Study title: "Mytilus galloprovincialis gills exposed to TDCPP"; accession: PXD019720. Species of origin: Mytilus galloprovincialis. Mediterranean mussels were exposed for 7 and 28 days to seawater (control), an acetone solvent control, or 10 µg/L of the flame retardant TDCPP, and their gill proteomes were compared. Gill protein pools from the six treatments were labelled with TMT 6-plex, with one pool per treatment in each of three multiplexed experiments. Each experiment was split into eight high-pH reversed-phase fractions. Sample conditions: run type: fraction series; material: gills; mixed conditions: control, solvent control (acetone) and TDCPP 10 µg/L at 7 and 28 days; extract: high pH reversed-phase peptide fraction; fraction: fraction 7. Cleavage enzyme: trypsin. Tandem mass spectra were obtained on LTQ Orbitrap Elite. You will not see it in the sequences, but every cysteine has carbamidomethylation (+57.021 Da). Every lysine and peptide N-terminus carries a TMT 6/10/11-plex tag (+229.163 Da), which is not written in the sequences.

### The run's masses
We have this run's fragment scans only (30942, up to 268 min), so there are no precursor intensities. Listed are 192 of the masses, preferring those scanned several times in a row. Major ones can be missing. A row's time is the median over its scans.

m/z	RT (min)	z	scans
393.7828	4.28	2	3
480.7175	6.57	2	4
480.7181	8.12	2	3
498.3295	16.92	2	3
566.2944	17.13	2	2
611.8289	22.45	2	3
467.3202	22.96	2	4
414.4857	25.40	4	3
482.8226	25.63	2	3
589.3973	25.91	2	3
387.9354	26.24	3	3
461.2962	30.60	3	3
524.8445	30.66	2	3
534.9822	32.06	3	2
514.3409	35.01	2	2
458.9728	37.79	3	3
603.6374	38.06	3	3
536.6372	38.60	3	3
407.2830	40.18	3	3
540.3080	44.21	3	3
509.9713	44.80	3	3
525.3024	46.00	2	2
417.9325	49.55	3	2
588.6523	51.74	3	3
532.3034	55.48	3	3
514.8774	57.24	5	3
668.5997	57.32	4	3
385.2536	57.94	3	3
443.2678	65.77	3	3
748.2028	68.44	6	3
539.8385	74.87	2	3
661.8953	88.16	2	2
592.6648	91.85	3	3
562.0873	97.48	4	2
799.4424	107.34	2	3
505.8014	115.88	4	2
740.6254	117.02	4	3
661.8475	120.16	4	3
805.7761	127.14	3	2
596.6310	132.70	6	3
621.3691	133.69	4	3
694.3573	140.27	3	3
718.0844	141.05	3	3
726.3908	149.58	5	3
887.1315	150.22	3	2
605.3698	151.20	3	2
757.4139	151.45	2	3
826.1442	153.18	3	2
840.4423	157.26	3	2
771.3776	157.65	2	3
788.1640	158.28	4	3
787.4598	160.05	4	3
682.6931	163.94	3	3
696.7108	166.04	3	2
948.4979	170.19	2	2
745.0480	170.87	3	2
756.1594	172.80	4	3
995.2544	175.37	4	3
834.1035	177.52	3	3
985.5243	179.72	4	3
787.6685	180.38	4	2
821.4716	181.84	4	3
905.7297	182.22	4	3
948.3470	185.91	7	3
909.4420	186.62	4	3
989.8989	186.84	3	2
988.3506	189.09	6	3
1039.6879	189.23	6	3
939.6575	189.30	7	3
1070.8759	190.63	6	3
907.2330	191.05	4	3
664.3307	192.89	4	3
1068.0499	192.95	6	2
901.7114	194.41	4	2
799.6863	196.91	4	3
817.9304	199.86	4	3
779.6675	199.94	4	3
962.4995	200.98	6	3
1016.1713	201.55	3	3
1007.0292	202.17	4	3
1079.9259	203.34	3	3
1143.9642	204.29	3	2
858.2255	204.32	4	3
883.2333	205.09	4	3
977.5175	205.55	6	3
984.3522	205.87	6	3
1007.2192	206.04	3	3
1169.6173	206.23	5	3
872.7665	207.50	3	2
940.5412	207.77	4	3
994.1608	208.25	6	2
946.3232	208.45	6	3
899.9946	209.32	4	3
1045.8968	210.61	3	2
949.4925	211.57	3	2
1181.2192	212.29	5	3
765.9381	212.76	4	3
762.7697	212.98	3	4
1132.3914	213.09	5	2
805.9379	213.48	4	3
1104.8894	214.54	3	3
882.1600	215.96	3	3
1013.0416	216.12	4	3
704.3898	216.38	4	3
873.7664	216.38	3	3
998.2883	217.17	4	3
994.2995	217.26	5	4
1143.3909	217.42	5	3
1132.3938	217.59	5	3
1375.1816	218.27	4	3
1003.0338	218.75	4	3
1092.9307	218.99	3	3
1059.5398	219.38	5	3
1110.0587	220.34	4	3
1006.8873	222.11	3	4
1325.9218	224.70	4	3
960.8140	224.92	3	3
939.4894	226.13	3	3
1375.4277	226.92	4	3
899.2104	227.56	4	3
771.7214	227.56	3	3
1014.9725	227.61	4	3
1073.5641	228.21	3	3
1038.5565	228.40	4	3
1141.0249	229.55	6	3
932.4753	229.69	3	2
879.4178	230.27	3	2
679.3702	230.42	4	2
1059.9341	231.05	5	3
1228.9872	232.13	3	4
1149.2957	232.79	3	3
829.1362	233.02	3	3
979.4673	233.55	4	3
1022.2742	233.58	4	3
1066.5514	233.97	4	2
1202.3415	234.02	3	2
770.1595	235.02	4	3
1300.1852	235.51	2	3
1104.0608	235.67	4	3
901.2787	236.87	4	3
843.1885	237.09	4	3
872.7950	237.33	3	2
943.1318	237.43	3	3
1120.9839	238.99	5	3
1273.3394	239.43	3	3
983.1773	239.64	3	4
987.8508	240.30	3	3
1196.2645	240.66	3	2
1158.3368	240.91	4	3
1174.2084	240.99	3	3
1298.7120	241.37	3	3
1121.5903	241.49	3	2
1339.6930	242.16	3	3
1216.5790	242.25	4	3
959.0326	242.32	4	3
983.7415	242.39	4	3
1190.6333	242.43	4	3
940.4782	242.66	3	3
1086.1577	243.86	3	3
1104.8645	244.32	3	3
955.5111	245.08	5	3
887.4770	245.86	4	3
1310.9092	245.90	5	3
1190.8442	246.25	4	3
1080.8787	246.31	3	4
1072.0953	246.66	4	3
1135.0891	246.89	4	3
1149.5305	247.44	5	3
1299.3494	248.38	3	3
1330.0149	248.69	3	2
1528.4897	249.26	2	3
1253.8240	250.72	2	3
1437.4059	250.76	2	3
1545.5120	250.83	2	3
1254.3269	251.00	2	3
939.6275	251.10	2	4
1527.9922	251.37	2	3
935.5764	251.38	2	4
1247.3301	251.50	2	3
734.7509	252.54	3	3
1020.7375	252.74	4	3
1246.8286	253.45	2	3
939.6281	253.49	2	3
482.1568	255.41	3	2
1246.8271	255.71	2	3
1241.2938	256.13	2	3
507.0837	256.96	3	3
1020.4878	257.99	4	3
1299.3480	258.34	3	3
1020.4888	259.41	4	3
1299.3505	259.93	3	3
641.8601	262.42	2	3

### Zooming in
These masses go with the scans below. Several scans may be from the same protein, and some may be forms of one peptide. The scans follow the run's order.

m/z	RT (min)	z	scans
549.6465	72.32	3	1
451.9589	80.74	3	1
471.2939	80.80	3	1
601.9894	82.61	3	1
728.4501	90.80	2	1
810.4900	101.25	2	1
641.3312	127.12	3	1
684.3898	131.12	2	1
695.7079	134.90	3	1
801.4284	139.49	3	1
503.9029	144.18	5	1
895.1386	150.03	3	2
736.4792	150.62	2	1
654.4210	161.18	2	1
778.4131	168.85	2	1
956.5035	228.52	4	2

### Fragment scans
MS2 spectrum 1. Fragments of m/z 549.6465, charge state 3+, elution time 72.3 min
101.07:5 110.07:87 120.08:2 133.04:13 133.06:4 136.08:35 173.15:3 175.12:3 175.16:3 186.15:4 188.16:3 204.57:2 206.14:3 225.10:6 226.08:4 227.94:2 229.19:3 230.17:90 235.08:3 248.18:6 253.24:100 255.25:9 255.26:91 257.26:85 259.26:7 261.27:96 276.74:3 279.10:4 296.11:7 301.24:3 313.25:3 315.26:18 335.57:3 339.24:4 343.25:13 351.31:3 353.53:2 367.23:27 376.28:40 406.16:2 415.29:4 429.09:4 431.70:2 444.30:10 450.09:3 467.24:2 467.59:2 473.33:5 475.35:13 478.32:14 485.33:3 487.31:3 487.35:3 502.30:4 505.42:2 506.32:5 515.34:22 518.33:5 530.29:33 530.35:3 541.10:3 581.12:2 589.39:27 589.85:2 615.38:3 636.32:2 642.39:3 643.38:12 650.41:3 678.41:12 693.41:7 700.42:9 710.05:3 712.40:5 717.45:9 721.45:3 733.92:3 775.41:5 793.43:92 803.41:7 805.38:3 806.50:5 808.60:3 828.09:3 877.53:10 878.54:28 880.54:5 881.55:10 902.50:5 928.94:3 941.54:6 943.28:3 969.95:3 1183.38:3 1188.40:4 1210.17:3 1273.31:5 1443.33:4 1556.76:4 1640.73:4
What each peak is: {"376.28": "y1 +K", "475.35": "y2 +V", "589.39": "y3 +N", "717.45": "y4 +Q", "343.25": "b1 +L", "444.30": "b2 +T", "515.34": "b3 +A", "678.41": "b4 +Y", "793.43": "b5 +D", "700.42": "y4-NH3", "775.41": "b5-H2O", "315.26": "a1", "487.35": "a3", "650.41": "a4", "101.07": "Q immonium", "110.07": "H immonium", "136.08": "Y immonium", "230.17": "tag ion"}
Putative peptide: LTAYDHQNVK
Reliability: 99%
Protein: Fibulin 1/2 (MGAL_10B085651, A0A8B6H7I9)

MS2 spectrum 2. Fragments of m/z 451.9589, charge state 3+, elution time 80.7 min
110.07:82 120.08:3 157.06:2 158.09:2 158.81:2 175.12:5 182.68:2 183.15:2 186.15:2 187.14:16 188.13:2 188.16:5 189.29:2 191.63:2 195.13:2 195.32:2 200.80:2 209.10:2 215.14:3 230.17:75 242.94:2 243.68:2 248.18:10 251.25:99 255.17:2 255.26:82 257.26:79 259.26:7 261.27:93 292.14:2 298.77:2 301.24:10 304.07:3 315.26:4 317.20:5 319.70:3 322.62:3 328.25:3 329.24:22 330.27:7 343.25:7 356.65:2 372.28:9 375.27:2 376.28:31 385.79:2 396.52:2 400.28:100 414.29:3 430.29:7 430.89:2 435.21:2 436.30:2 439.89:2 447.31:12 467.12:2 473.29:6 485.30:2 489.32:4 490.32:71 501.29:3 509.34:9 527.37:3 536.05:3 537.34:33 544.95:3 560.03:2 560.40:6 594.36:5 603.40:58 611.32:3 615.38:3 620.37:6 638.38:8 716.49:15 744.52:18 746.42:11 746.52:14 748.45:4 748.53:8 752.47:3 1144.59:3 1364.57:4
What each peak is: {"376.28": "y1 +K", "490.32": "y2 +N", "603.40": "y3 +L", "716.49": "y4 +L", "329.24": "b1 +V", "400.28": "b2 +A", "537.34": "b3 +H", "638.38": "b4 +T", "319.70": "b4(2+)", "473.29": "y2-NH3", "620.37": "b4-H2O", "301.24": "a1", "372.28": "a2", "509.34": "a3", "187.14": "internal TL-CO", "209.10": "internal AH", "215.14": "internal TL", "110.07": "H immonium", "230.17": "tag ion"}
Putative peptide: VAHTLLNK
Reliability: 99%
Protein: Synaptobrevin homolog YKT6 (MGAL_10B088148, A0A8B6HCS6)

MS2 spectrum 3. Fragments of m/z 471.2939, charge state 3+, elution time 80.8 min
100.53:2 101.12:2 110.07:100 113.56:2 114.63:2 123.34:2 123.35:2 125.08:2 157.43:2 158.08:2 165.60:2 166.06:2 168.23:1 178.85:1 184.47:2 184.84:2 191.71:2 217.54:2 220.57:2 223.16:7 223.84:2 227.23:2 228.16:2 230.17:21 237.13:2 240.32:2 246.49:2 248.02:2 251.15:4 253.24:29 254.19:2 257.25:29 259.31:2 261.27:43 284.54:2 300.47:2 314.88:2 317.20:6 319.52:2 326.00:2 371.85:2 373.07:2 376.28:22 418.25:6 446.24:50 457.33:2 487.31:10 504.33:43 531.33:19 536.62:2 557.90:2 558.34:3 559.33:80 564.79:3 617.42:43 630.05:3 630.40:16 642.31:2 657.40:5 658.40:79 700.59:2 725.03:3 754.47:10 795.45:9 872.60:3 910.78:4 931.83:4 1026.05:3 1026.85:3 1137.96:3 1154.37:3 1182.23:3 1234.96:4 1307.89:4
What each peak is: {"376.28": "y1 +K", "504.33": "y2 +Q", "617.42": "y3 +L", "754.47": "y4 +H", "559.33": "b3 +TEV", "658.40": "b4 +V", "795.45": "b5 +H", "487.31": "y2-NH3", "531.33": "a3", "630.40": "a4", "223.16": "internal HL-CO", "237.13": "internal VH", "251.15": "internal HL", "110.07": "H immonium", "230.17": "tag ion"}
Putative peptide: TEVVHLQK
Reliability: 60%
Lower-ranked matches: TEVHVLQK 15%
These differ by one swap of neighbours.

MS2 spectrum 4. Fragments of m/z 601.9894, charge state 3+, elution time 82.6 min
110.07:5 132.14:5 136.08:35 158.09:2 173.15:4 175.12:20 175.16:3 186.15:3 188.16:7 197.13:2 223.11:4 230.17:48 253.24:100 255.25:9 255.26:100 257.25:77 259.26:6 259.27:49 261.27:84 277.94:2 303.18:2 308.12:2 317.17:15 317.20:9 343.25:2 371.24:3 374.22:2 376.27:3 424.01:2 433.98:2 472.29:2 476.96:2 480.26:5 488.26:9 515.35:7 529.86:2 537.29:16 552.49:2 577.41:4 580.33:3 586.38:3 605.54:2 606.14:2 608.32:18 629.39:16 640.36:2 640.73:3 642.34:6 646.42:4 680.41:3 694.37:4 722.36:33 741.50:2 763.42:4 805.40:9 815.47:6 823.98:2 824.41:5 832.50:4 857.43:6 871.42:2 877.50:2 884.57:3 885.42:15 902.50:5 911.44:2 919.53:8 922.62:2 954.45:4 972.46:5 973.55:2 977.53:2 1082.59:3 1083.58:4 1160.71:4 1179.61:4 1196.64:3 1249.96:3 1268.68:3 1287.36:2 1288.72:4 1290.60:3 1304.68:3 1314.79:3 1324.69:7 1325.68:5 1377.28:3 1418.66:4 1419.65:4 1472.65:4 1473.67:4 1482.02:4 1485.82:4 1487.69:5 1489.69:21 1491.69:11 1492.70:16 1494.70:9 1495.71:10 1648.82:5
What each peak is: {"175.12": "y1 +R", "646.42": "y3 +NK", "832.50": "y4 +W", "919.53": "y5 +S", "1082.59": "y6 +Y", "1196.64": "y7 +N", "1324.69": "y9 +GA", "317.20": "b1 +S", "480.26": "b2 +Y", "537.29": "b3 +G", "608.32": "b4 +A", "722.36": "b5 +N", "885.42": "b6 +Y", "972.46": "b7 +S", "158.09": "y1-NH3", "515.35": "y2-NH3", "629.39": "y3-NH3", "815.47": "y4-NH3", "902.50": "y5-NH3", "1179.61": "y7-NH3", "954.45": "b7-H2O", "580.33": "a4", "694.37": "a5", "857.43": "a6", "136.08": "Y immonium", "230.17": "tag ion"}
Putative peptide: SYGANYSWNKR
Reliability: 99%
Protein: NADH dehydrogenase [ubiquinone] iron-sulfur protein 4, mitochondrial (MGAL_10B053330, A0A8B6BM85)
Probably co-isolated: SGNPGYIVGKPVR, charge 3, m/z 601.36; its peaks: y3 371.24, b2 374.22, b3 488.26, b5 642.34, b6 805.40

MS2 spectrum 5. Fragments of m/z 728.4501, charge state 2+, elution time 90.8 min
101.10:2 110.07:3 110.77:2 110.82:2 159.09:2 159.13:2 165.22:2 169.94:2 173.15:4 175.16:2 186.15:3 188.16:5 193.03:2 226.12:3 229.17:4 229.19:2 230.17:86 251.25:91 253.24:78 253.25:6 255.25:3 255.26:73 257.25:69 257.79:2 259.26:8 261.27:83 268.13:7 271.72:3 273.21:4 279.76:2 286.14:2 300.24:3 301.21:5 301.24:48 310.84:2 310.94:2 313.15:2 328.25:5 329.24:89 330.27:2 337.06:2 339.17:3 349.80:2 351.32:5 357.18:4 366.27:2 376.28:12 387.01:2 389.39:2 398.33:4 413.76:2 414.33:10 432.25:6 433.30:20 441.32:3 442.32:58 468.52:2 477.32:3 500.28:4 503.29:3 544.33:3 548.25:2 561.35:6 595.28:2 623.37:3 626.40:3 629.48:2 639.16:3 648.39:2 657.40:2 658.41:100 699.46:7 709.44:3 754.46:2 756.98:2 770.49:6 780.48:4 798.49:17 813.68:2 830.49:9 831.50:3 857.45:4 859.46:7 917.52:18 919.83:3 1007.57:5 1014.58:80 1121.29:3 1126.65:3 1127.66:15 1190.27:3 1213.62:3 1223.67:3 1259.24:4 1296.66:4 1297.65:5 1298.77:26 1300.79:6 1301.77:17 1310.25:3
What each peak is: {"376.28": "y1 +K", "433.30": "y2 +G", "561.35": "y3 +Q", "658.41": "y4 +P", "830.49": "y6 +TA", "917.52": "y7 +S", "1014.58": "y8 +P", "1127.66": "y9 +L", "329.24": "b1 +V", "442.32": "b2 +L", "626.40": "b4 +PS", "798.49": "b6 +TA", "544.33": "y3-NH3", "709.44": "b5-H2O", "780.48": "b6-H2O", "301.24": "a1", "414.33": "a2", "770.49": "a6", "268.13": "internal PST-H2O", "286.14": "internal PST", "357.18": "internal PSTA", "230.17": "tag ion"}
Putative peptide: VLPSTAPQGK
Reliability: 99%
Protein: Nesprin-1 (MGAL_10B088968, A0A8B6F2T3)

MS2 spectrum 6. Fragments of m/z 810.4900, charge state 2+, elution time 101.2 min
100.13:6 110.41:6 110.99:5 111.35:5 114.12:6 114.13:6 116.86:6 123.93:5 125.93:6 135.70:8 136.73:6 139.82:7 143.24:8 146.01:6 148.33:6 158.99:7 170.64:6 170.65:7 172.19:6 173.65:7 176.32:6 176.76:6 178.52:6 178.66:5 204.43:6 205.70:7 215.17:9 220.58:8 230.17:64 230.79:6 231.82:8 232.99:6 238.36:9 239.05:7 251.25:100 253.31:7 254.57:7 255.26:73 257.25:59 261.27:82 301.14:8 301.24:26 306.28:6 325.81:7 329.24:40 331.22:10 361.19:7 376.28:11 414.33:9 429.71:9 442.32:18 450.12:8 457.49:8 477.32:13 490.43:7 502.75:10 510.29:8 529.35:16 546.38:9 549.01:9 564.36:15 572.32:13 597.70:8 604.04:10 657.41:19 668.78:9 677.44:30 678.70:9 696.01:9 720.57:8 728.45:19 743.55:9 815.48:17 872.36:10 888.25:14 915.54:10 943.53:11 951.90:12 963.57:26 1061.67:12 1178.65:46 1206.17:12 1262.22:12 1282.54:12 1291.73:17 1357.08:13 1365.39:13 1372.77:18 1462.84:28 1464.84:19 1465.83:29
What each peak is: {"376.28": "y1 +K", "477.32": "y2 +T", "564.36": "y3 +S", "677.44": "y4 +L", "963.57": "y7 +ASQ", "1178.65": "y9 +SQ", "1291.73": "y10 +I", "329.24": "b1 +V", "442.32": "b2 +I", "529.35": "b3 +S", "657.41": "b4 +Q", "728.45": "b5 +A", "815.48": "b6 +S", "943.53": "b7 +Q", "301.24": "a1", "414.33": "a2", "915.54": "a7", "230.17": "tag ion"}
Putative peptide: VISQASQLSTK
Reliability: 99%
Protein: Nesprin-1 (MGAL_10B088968, A0A8B6F2T3)

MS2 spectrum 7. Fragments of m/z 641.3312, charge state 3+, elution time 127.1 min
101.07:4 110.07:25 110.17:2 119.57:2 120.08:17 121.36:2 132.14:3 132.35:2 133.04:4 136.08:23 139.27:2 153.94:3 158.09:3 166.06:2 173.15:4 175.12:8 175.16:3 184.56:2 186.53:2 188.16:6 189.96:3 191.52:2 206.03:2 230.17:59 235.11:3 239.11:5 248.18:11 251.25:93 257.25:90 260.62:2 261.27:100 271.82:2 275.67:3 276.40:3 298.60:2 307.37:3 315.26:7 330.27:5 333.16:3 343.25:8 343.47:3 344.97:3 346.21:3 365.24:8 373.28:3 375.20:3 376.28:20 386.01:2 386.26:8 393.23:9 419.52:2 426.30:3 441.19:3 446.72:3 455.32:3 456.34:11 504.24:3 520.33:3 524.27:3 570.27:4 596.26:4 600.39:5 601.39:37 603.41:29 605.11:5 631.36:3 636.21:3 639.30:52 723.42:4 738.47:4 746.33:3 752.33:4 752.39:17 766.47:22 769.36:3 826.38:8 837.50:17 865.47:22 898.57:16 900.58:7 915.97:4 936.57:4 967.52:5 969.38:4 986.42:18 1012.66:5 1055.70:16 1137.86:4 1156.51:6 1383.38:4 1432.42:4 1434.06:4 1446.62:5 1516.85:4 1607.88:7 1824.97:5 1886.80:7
What each peak is: {"175.12": "y1 +R", "375.20": "y3 +AE", "504.24": "y4 +E", "769.36": "y6 +QH", "826.38": "y7 +G", "986.42": "y8 +C", "1156.51": "y10 +AV", "343.25": "b1 +L", "456.34": "b2 +L", "603.41": "b3 +F", "766.47": "b4 +Y", "837.50": "b5 +A", "936.57": "b6 +V", "158.09": "y1-NH3", "752.33": "y6-NH3", "969.38": "y8-NH3", "315.26": "a1", "738.47": "a4", "101.07": "Q immonium", "110.07": "H immonium", "120.08": "F immonium", "133.04": "C(cam) immonium", "136.08": "Y immonium", "230.17": "tag ion"}
Putative peptide: LLFYAVCGQHEAER
Reliability: 99%
Protein: Lysophosphatidic acid phosphatase type 6 (MGAL_10B025704, A0A8B6HA94)

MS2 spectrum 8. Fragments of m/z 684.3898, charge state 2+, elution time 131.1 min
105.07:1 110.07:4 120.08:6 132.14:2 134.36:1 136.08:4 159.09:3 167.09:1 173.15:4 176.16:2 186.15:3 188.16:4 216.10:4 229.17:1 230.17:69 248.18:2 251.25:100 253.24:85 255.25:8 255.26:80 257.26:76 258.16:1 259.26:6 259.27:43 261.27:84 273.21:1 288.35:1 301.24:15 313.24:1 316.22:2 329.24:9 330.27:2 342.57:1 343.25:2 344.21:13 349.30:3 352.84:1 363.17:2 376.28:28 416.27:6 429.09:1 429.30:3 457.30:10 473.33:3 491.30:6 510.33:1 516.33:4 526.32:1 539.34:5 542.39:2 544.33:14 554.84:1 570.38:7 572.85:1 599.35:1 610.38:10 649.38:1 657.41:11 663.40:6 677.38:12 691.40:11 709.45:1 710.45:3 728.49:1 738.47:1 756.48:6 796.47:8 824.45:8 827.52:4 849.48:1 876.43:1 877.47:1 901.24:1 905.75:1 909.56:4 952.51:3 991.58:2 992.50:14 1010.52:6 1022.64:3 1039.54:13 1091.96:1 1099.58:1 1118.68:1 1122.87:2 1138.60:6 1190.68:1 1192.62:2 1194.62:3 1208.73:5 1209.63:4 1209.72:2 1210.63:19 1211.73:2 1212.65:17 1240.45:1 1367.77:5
What each peak is: {"376.28": "y1 +K", "491.30": "y2 +D", "677.38": "y3 +W", "824.45": "y4 +F", "952.51": "y5 +Q", "1039.54": "y6 +S", "329.24": "b1 +V", "416.27": "b2 +S", "544.33": "b3 +Q", "691.40": "b4 +F", "877.47": "b5 +W", "992.50": "b6 +D", "526.32": "b3-H2O", "301.24": "a1", "516.33": "a3", "663.40": "a4", "849.48": "a5", "1367.77": "prec", "120.08": "F immonium", "159.09": "W immonium", "230.17": "tag ion"}
Putative peptide: VSQFWDK
Reliability: 99%
Protein: IQ domain-containing protein K (MGAL_10B035206, A0A8B6H9X8)

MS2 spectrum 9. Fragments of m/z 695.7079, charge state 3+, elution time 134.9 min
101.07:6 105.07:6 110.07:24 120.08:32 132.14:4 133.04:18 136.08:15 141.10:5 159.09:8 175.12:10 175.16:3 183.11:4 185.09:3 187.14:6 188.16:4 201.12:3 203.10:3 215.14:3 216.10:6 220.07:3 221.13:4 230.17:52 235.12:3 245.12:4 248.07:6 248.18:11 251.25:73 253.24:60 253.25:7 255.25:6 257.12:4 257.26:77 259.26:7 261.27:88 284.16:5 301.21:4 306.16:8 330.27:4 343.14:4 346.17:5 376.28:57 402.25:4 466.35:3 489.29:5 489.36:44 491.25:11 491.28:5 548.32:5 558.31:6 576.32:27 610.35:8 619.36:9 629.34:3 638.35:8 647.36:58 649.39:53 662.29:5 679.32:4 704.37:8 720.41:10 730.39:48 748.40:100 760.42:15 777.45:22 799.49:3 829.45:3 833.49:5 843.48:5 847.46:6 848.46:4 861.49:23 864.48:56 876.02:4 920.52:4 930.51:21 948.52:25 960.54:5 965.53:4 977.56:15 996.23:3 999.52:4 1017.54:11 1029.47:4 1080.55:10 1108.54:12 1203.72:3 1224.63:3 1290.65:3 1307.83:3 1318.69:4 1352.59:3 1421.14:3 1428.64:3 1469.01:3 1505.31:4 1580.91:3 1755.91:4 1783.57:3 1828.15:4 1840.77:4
What each peak is: {"376.28": "y1 +K", "489.36": "y2 +L", "649.39": "y3 +C", "777.45": "y4 +Q", "864.48": "y5 +S", "977.56": "y6 +L", "1224.63": "y8 +SC", "301.21": "b1 +A", "402.25": "b2 +T", "489.29": "b3 +S", "576.32": "b4 +S", "647.36": "b5 +A", "748.40": "b6 +T", "861.49": "b7 +L", "948.52": "b8 +S", "1108.54": "b9 +C", "760.42": "y4-NH3", "960.54": "y6-NH3", "558.31": "b4-H2O", "629.34": "b5-H2O", "730.39": "b6-H2O", "843.48": "b7-H2O", "930.51": "b8-H2O", "1290.65": "b11-H2O", "548.32": "a4", "619.36": "a5", "720.41": "a6", "833.49": "a7", "920.52": "a8", "1080.55": "a9", "183.11": "internal LS-H2O", "187.14": "internal TL-CO", "201.12": "internal LS", "215.14": "internal TL", "216.10": "internal SQ", "220.07": "internal SC-CO", "248.07": "internal SC", "101.07": "Q immonium", "133.04": "C(cam) immonium", "230.17": "tag ion"}
Putative peptide: ATSSATLSCLSQCLK
Reliability: 99%
Protein: Oxysterol-binding protein (MGAL_10B039438, A0A8B6CT67)

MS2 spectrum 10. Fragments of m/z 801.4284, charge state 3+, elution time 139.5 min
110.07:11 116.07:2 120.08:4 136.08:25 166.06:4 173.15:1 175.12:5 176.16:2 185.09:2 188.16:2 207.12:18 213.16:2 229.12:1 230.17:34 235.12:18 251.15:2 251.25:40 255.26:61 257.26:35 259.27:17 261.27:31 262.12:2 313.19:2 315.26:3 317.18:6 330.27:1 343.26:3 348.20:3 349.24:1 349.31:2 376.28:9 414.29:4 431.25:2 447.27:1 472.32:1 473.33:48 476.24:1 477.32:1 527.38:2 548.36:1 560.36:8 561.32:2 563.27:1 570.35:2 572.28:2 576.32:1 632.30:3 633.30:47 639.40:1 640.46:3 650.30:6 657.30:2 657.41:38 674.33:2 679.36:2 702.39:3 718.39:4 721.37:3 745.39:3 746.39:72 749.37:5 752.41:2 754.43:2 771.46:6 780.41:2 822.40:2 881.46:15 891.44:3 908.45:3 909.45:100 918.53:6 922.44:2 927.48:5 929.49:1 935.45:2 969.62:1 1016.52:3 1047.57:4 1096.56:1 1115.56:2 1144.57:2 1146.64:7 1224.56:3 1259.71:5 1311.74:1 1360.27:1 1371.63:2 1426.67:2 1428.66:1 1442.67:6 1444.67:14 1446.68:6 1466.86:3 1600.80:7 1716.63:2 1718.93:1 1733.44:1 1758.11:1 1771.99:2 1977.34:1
What each peak is: {"376.28": "y1 +K", "473.33": "y2 +P", "560.36": "y3 +S", "657.41": "y4 +P", "771.46": "y5 +N", "918.53": "y6 +F", "1047.57": "y7 +E", "1146.64": "y8 +V", "1259.71": "y9 +L", "431.25": "b2 +NS", "633.30": "b4 +SD", "746.39": "b5 +L", "909.45": "b6 +Y", "572.28": "b8(2+) +PH", "639.40": "y4-H2O", "754.43": "y5-NH3", "891.44": "b6-H2O", "718.39": "a5", "881.46": "a6", "185.09": "internal PS", "207.12": "internal PH-CO", "213.16": "internal LV", "229.12": "internal DL", "235.12": "internal PH", "251.15": "internal HL", "262.12": "internal FN", "348.20": "internal PHL", "447.27": "internal PHLV", "576.32": "internal PHLVE", "110.07": "H immonium", "120.08": "F immonium", "136.08": "Y immonium", "230.17": "tag ion"}
Putative peptide: NSSDLYPHLVEFNPSPK
Reliability: 99%
Protein: Uncharacterized protein (MGAL_10B044163, A0A8B6CM42)
Probably co-isolated: IAIIITDGKPTDINATQR, charge 3, m/z 800.14; its peaks: y1 175.12, b2 414.29, b3 527.38, b4 640.46, y6 702.39, b7 969.62

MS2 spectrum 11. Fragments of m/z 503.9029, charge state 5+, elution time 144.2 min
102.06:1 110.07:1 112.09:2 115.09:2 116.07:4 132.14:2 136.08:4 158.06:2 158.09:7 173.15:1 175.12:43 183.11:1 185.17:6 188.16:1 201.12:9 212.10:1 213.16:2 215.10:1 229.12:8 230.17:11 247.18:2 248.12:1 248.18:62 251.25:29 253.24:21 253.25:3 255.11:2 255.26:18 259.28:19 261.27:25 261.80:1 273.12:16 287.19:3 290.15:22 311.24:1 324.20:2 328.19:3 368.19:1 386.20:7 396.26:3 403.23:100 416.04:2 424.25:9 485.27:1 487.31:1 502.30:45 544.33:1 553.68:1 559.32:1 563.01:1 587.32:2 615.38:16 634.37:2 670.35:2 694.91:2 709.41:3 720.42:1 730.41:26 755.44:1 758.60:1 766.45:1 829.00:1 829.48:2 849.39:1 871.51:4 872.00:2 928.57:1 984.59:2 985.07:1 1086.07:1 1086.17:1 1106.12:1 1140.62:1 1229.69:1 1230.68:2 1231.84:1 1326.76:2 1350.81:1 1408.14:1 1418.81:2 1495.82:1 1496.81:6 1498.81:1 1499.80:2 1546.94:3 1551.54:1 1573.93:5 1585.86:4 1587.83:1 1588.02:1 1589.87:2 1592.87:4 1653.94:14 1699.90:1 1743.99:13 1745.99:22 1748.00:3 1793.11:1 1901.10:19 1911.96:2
What each peak is: -
Putative peptide: not identified

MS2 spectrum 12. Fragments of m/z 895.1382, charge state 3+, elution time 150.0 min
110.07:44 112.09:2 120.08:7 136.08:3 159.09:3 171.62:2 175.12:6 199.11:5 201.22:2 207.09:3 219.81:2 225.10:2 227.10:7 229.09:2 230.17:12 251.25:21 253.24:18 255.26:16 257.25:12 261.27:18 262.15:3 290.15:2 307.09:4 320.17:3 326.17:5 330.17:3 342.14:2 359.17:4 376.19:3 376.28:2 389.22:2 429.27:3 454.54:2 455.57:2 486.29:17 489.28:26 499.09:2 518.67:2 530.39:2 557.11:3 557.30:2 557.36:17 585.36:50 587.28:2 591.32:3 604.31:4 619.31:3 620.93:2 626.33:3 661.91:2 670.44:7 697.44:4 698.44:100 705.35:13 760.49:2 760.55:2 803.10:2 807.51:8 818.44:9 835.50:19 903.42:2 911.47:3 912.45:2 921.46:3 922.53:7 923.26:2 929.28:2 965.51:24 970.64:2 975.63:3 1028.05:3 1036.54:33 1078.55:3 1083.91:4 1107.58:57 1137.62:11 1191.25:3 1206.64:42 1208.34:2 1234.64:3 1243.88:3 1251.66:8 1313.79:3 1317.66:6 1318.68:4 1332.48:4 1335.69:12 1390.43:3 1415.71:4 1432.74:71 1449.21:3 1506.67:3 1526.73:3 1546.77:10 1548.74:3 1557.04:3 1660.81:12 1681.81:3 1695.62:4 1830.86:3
What each peak is: {"175.12": "y1 +R", "262.15": "y2 +S", "376.19": "y3 +N", "489.28": "y4 +I", "604.31": "y5 +D", "705.35": "y6 +T", "818.44": "y7 +I", "965.51": "y8 +F", "1036.54": "y9 +A", "1107.58": "y10 +A", "1206.64": "y11 +V", "1335.69": "y12 +E", "1432.74": "y13 +P", "429.27": "b2 +AQ", "486.29": "b3 +G", "585.36": "b4 +V", "698.44": "b5 +L", "835.50": "b6 +H", "922.53": "b7 +S", "1137.62": "b9 +TN", "1251.66": "b10 +N", "626.33": "b10(2+)", "359.17": "y3-NH3", "587.28": "y5-NH3", "1415.71": "y13-NH3", "1234.64": "b10-NH3", "557.36": "a4", "670.44": "a5", "807.51": "a6", "199.11": "internal PE-CO", "207.09": "internal HS-H2O", "225.10": "internal HS", "227.10": "internal PE", "229.09": "internal NN", "290.15": "internal AAF", "326.17": "internal PEV", "330.17": "internal ITD", "389.22": "internal VAAF", "110.07": "H immonium", "112.09": "R-NH3 immonium", "120.08": "F immonium", "230.17": "tag ion"}
Putative peptide: AQGVLHSTNNPEVAAFITDINSR
Reliability: 99%
Protein: Nesprin-1 (MGAL_10B088968, A0A8B6F2T3)

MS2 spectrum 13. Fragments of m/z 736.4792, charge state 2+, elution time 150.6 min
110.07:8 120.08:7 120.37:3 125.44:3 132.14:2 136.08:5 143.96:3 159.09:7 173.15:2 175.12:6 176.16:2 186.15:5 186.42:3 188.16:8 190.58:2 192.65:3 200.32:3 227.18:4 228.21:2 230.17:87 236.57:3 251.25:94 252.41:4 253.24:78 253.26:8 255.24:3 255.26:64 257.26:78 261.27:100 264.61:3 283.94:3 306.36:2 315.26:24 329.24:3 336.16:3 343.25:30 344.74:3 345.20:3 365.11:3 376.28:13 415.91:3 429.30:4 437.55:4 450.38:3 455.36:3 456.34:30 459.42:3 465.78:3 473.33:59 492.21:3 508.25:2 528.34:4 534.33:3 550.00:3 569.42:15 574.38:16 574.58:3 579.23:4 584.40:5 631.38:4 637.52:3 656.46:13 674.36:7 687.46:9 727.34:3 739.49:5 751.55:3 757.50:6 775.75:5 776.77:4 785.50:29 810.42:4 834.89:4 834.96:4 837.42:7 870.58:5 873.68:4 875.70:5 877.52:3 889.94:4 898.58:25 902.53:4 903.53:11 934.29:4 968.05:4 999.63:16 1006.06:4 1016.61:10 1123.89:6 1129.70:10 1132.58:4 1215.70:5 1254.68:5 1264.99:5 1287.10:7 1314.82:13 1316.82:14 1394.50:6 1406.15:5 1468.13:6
What each peak is: {"376.28": "y1 +K", "473.33": "y2 +P", "574.38": "y3 +T", "687.46": "y4 +I", "903.53": "y6 +SE", "1016.61": "y7 +L", "1129.70": "y8 +I", "343.25": "b1 +I", "456.34": "b2 +I", "569.42": "b3 +L", "656.46": "b4 +S", "785.50": "b5 +E", "898.58": "b6 +I", "999.63": "b7 +T", "315.26": "a1", "757.50": "a5", "870.58": "a6", "230.17": "tag ion"}
Putative peptide: IILSEITPK
Reliability: 99%
Protein: Biotin--protein ligase (MGAL_10B013403, A0A8B6EU44)

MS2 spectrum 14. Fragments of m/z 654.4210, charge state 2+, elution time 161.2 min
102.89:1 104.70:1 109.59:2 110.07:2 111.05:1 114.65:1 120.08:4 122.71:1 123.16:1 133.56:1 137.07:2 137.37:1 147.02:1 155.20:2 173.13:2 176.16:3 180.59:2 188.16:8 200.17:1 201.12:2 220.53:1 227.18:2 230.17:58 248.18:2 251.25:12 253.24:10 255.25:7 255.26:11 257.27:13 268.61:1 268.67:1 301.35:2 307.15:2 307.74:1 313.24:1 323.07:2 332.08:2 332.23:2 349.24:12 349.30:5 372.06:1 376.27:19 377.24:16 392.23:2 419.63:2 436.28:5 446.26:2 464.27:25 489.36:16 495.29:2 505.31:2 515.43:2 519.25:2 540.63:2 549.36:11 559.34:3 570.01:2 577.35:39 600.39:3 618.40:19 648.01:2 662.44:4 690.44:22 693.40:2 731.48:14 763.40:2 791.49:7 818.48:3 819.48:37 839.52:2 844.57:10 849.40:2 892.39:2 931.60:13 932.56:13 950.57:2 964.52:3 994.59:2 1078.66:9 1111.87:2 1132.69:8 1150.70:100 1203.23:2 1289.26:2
What each peak is: {"376.27": "y1 +K", "489.36": "y2 +L", "618.40": "y3 +E", "731.48": "y4 +L", "844.57": "y5 +L", "931.60": "y6 +S", "377.24": "b1 +F", "464.27": "b2 +S", "577.35": "b3 +L", "690.44": "b4 +L", "819.48": "b5 +E", "932.56": "b6 +L", "600.39": "y3-H2O", "446.26": "b2-H2O", "559.34": "b3-H2O", "349.24": "a1", "436.28": "a2", "549.36": "a3", "662.44": "a4", "791.49": "a5", "173.13": "internal SL-CO", "201.12": "internal SL", "227.18": "internal LL", "120.08": "F immonium", "230.17": "tag ion"}
Putative peptide: FSLLELK
Reliability: 75%

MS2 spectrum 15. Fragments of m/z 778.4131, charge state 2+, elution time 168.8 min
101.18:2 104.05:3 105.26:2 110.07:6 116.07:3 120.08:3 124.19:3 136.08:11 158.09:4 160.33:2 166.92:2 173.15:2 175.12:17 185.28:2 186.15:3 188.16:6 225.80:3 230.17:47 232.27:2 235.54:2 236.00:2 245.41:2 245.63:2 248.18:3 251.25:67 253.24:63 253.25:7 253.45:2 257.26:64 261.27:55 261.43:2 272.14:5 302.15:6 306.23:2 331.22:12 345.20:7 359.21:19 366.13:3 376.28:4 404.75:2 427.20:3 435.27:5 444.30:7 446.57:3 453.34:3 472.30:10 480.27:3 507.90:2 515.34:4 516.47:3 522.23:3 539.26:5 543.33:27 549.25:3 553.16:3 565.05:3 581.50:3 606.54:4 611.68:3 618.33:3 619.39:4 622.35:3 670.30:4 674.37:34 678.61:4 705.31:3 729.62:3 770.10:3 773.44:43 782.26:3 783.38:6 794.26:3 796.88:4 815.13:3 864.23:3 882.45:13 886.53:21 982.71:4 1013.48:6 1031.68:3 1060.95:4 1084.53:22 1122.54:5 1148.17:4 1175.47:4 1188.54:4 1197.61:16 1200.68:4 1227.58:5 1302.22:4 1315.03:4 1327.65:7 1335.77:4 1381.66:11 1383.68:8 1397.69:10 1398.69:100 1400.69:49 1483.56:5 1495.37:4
What each peak is: {"175.12": "y1 +R", "539.26": "y4 +SYN", "670.30": "y5 +M", "783.38": "y6 +L", "882.45": "y7 +V", "1013.48": "y8 +M", "1084.53": "y9 +A", "1197.61": "y10 +L", "359.21": "b1 +E", "472.30": "b2 +L", "543.33": "b3 +A", "674.37": "b4 +M", "773.44": "b5 +V", "886.53": "b6 +L", "158.09": "y1-NH3", "272.14": "y2-NH3", "522.23": "y4-NH3", "331.22": "a1", "444.30": "a2", "515.34": "a3", "302.15": "internal AMV", "104.05": "M immonium", "136.08": "Y immonium", "230.17": "tag ion"}
Putative peptide: ELAMVLMSYNR
Reliability: 99%
Protein: EF-hand domain-containing protein (MGAL_10B008306, A0A8B6GEP1)

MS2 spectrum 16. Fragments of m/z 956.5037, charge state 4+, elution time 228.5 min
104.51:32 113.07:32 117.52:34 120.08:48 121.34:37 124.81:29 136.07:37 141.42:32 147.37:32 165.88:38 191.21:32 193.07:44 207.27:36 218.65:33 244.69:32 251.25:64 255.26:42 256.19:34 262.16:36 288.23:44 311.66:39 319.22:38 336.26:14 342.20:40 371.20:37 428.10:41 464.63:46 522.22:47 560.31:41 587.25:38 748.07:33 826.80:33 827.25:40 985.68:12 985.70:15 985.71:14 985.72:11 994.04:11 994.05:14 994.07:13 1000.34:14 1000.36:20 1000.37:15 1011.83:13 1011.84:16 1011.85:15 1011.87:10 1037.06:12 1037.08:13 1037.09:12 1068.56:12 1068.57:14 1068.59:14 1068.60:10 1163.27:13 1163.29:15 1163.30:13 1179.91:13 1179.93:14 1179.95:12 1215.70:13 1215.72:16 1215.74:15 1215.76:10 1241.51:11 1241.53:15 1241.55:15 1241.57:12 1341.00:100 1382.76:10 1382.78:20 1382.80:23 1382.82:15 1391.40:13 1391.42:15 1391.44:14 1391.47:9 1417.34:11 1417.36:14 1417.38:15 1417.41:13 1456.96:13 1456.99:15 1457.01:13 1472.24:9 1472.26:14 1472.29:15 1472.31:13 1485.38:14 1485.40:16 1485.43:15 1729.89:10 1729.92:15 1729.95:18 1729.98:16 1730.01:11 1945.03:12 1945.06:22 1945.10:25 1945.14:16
What each peak is: -
Putative peptide: unknown

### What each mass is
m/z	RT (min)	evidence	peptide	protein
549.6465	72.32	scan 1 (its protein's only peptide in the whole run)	LTAYDHQNVK	Fibulin 1/2 (A0A8B6H7I9) (rests on one peptide)
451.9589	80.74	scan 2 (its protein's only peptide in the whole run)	VAHTLLNK	Synaptobrevin homolog YKT6 (A0A8B6HCS6) (rests on one peptide)
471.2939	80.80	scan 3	TEVVHLQK (uncertain)	-
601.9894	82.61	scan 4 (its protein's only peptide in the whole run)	SYGANYSWNKR	NADH dehydrogenase [ubiquinone] iron-sulfur protein 4, mitochondrial (A0A8B6BM85) (rests on one peptide)
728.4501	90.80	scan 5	VLPSTAPQGK	Nesprin-1 (A0A8B6F2T3)
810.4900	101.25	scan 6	VISQASQLSTK	Nesprin-1 (A0A8B6F2T3)
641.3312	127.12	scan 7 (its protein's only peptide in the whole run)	LLFYAVCGQHEAER	Lysophosphatidic acid phosphatase type 6 (A0A8B6HA94) (rests on one peptide)
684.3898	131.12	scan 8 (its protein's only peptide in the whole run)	VSQFWDK	IQ domain-containing protein K (A0A8B6H9X8) (rests on one peptide)
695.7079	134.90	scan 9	ATSSATLSCLSQCLK	Oxysterol-binding protein (A0A8B6CT67)
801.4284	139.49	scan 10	NSSDLYPHLVEFNPSPK	Uncharacterized protein (A0A8B6CM42)
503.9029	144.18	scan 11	unknown	-
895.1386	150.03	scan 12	AQGVLHSTNNPEVAAFITDINSR	Nesprin-1 (A0A8B6F2T3)
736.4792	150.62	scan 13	IILSEITPK	Biotin--protein ligase (A0A8B6EU44)
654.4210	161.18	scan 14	FSLLELK (uncertain)	-
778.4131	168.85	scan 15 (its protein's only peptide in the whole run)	ELAMVLMSYNR	EF-hand domain-containing protein (A0A8B6GEP1) (rests on one peptide)
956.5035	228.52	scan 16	unknown	-

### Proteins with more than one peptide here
- Scans 5, 6 and 12: 3 peptides of Nesprin-1 (MGAL_10B088968, A0A8B6F2T3). These scans cover residues 1303-1325, 1596-1605 and 1713-1723 of its 3531 residues.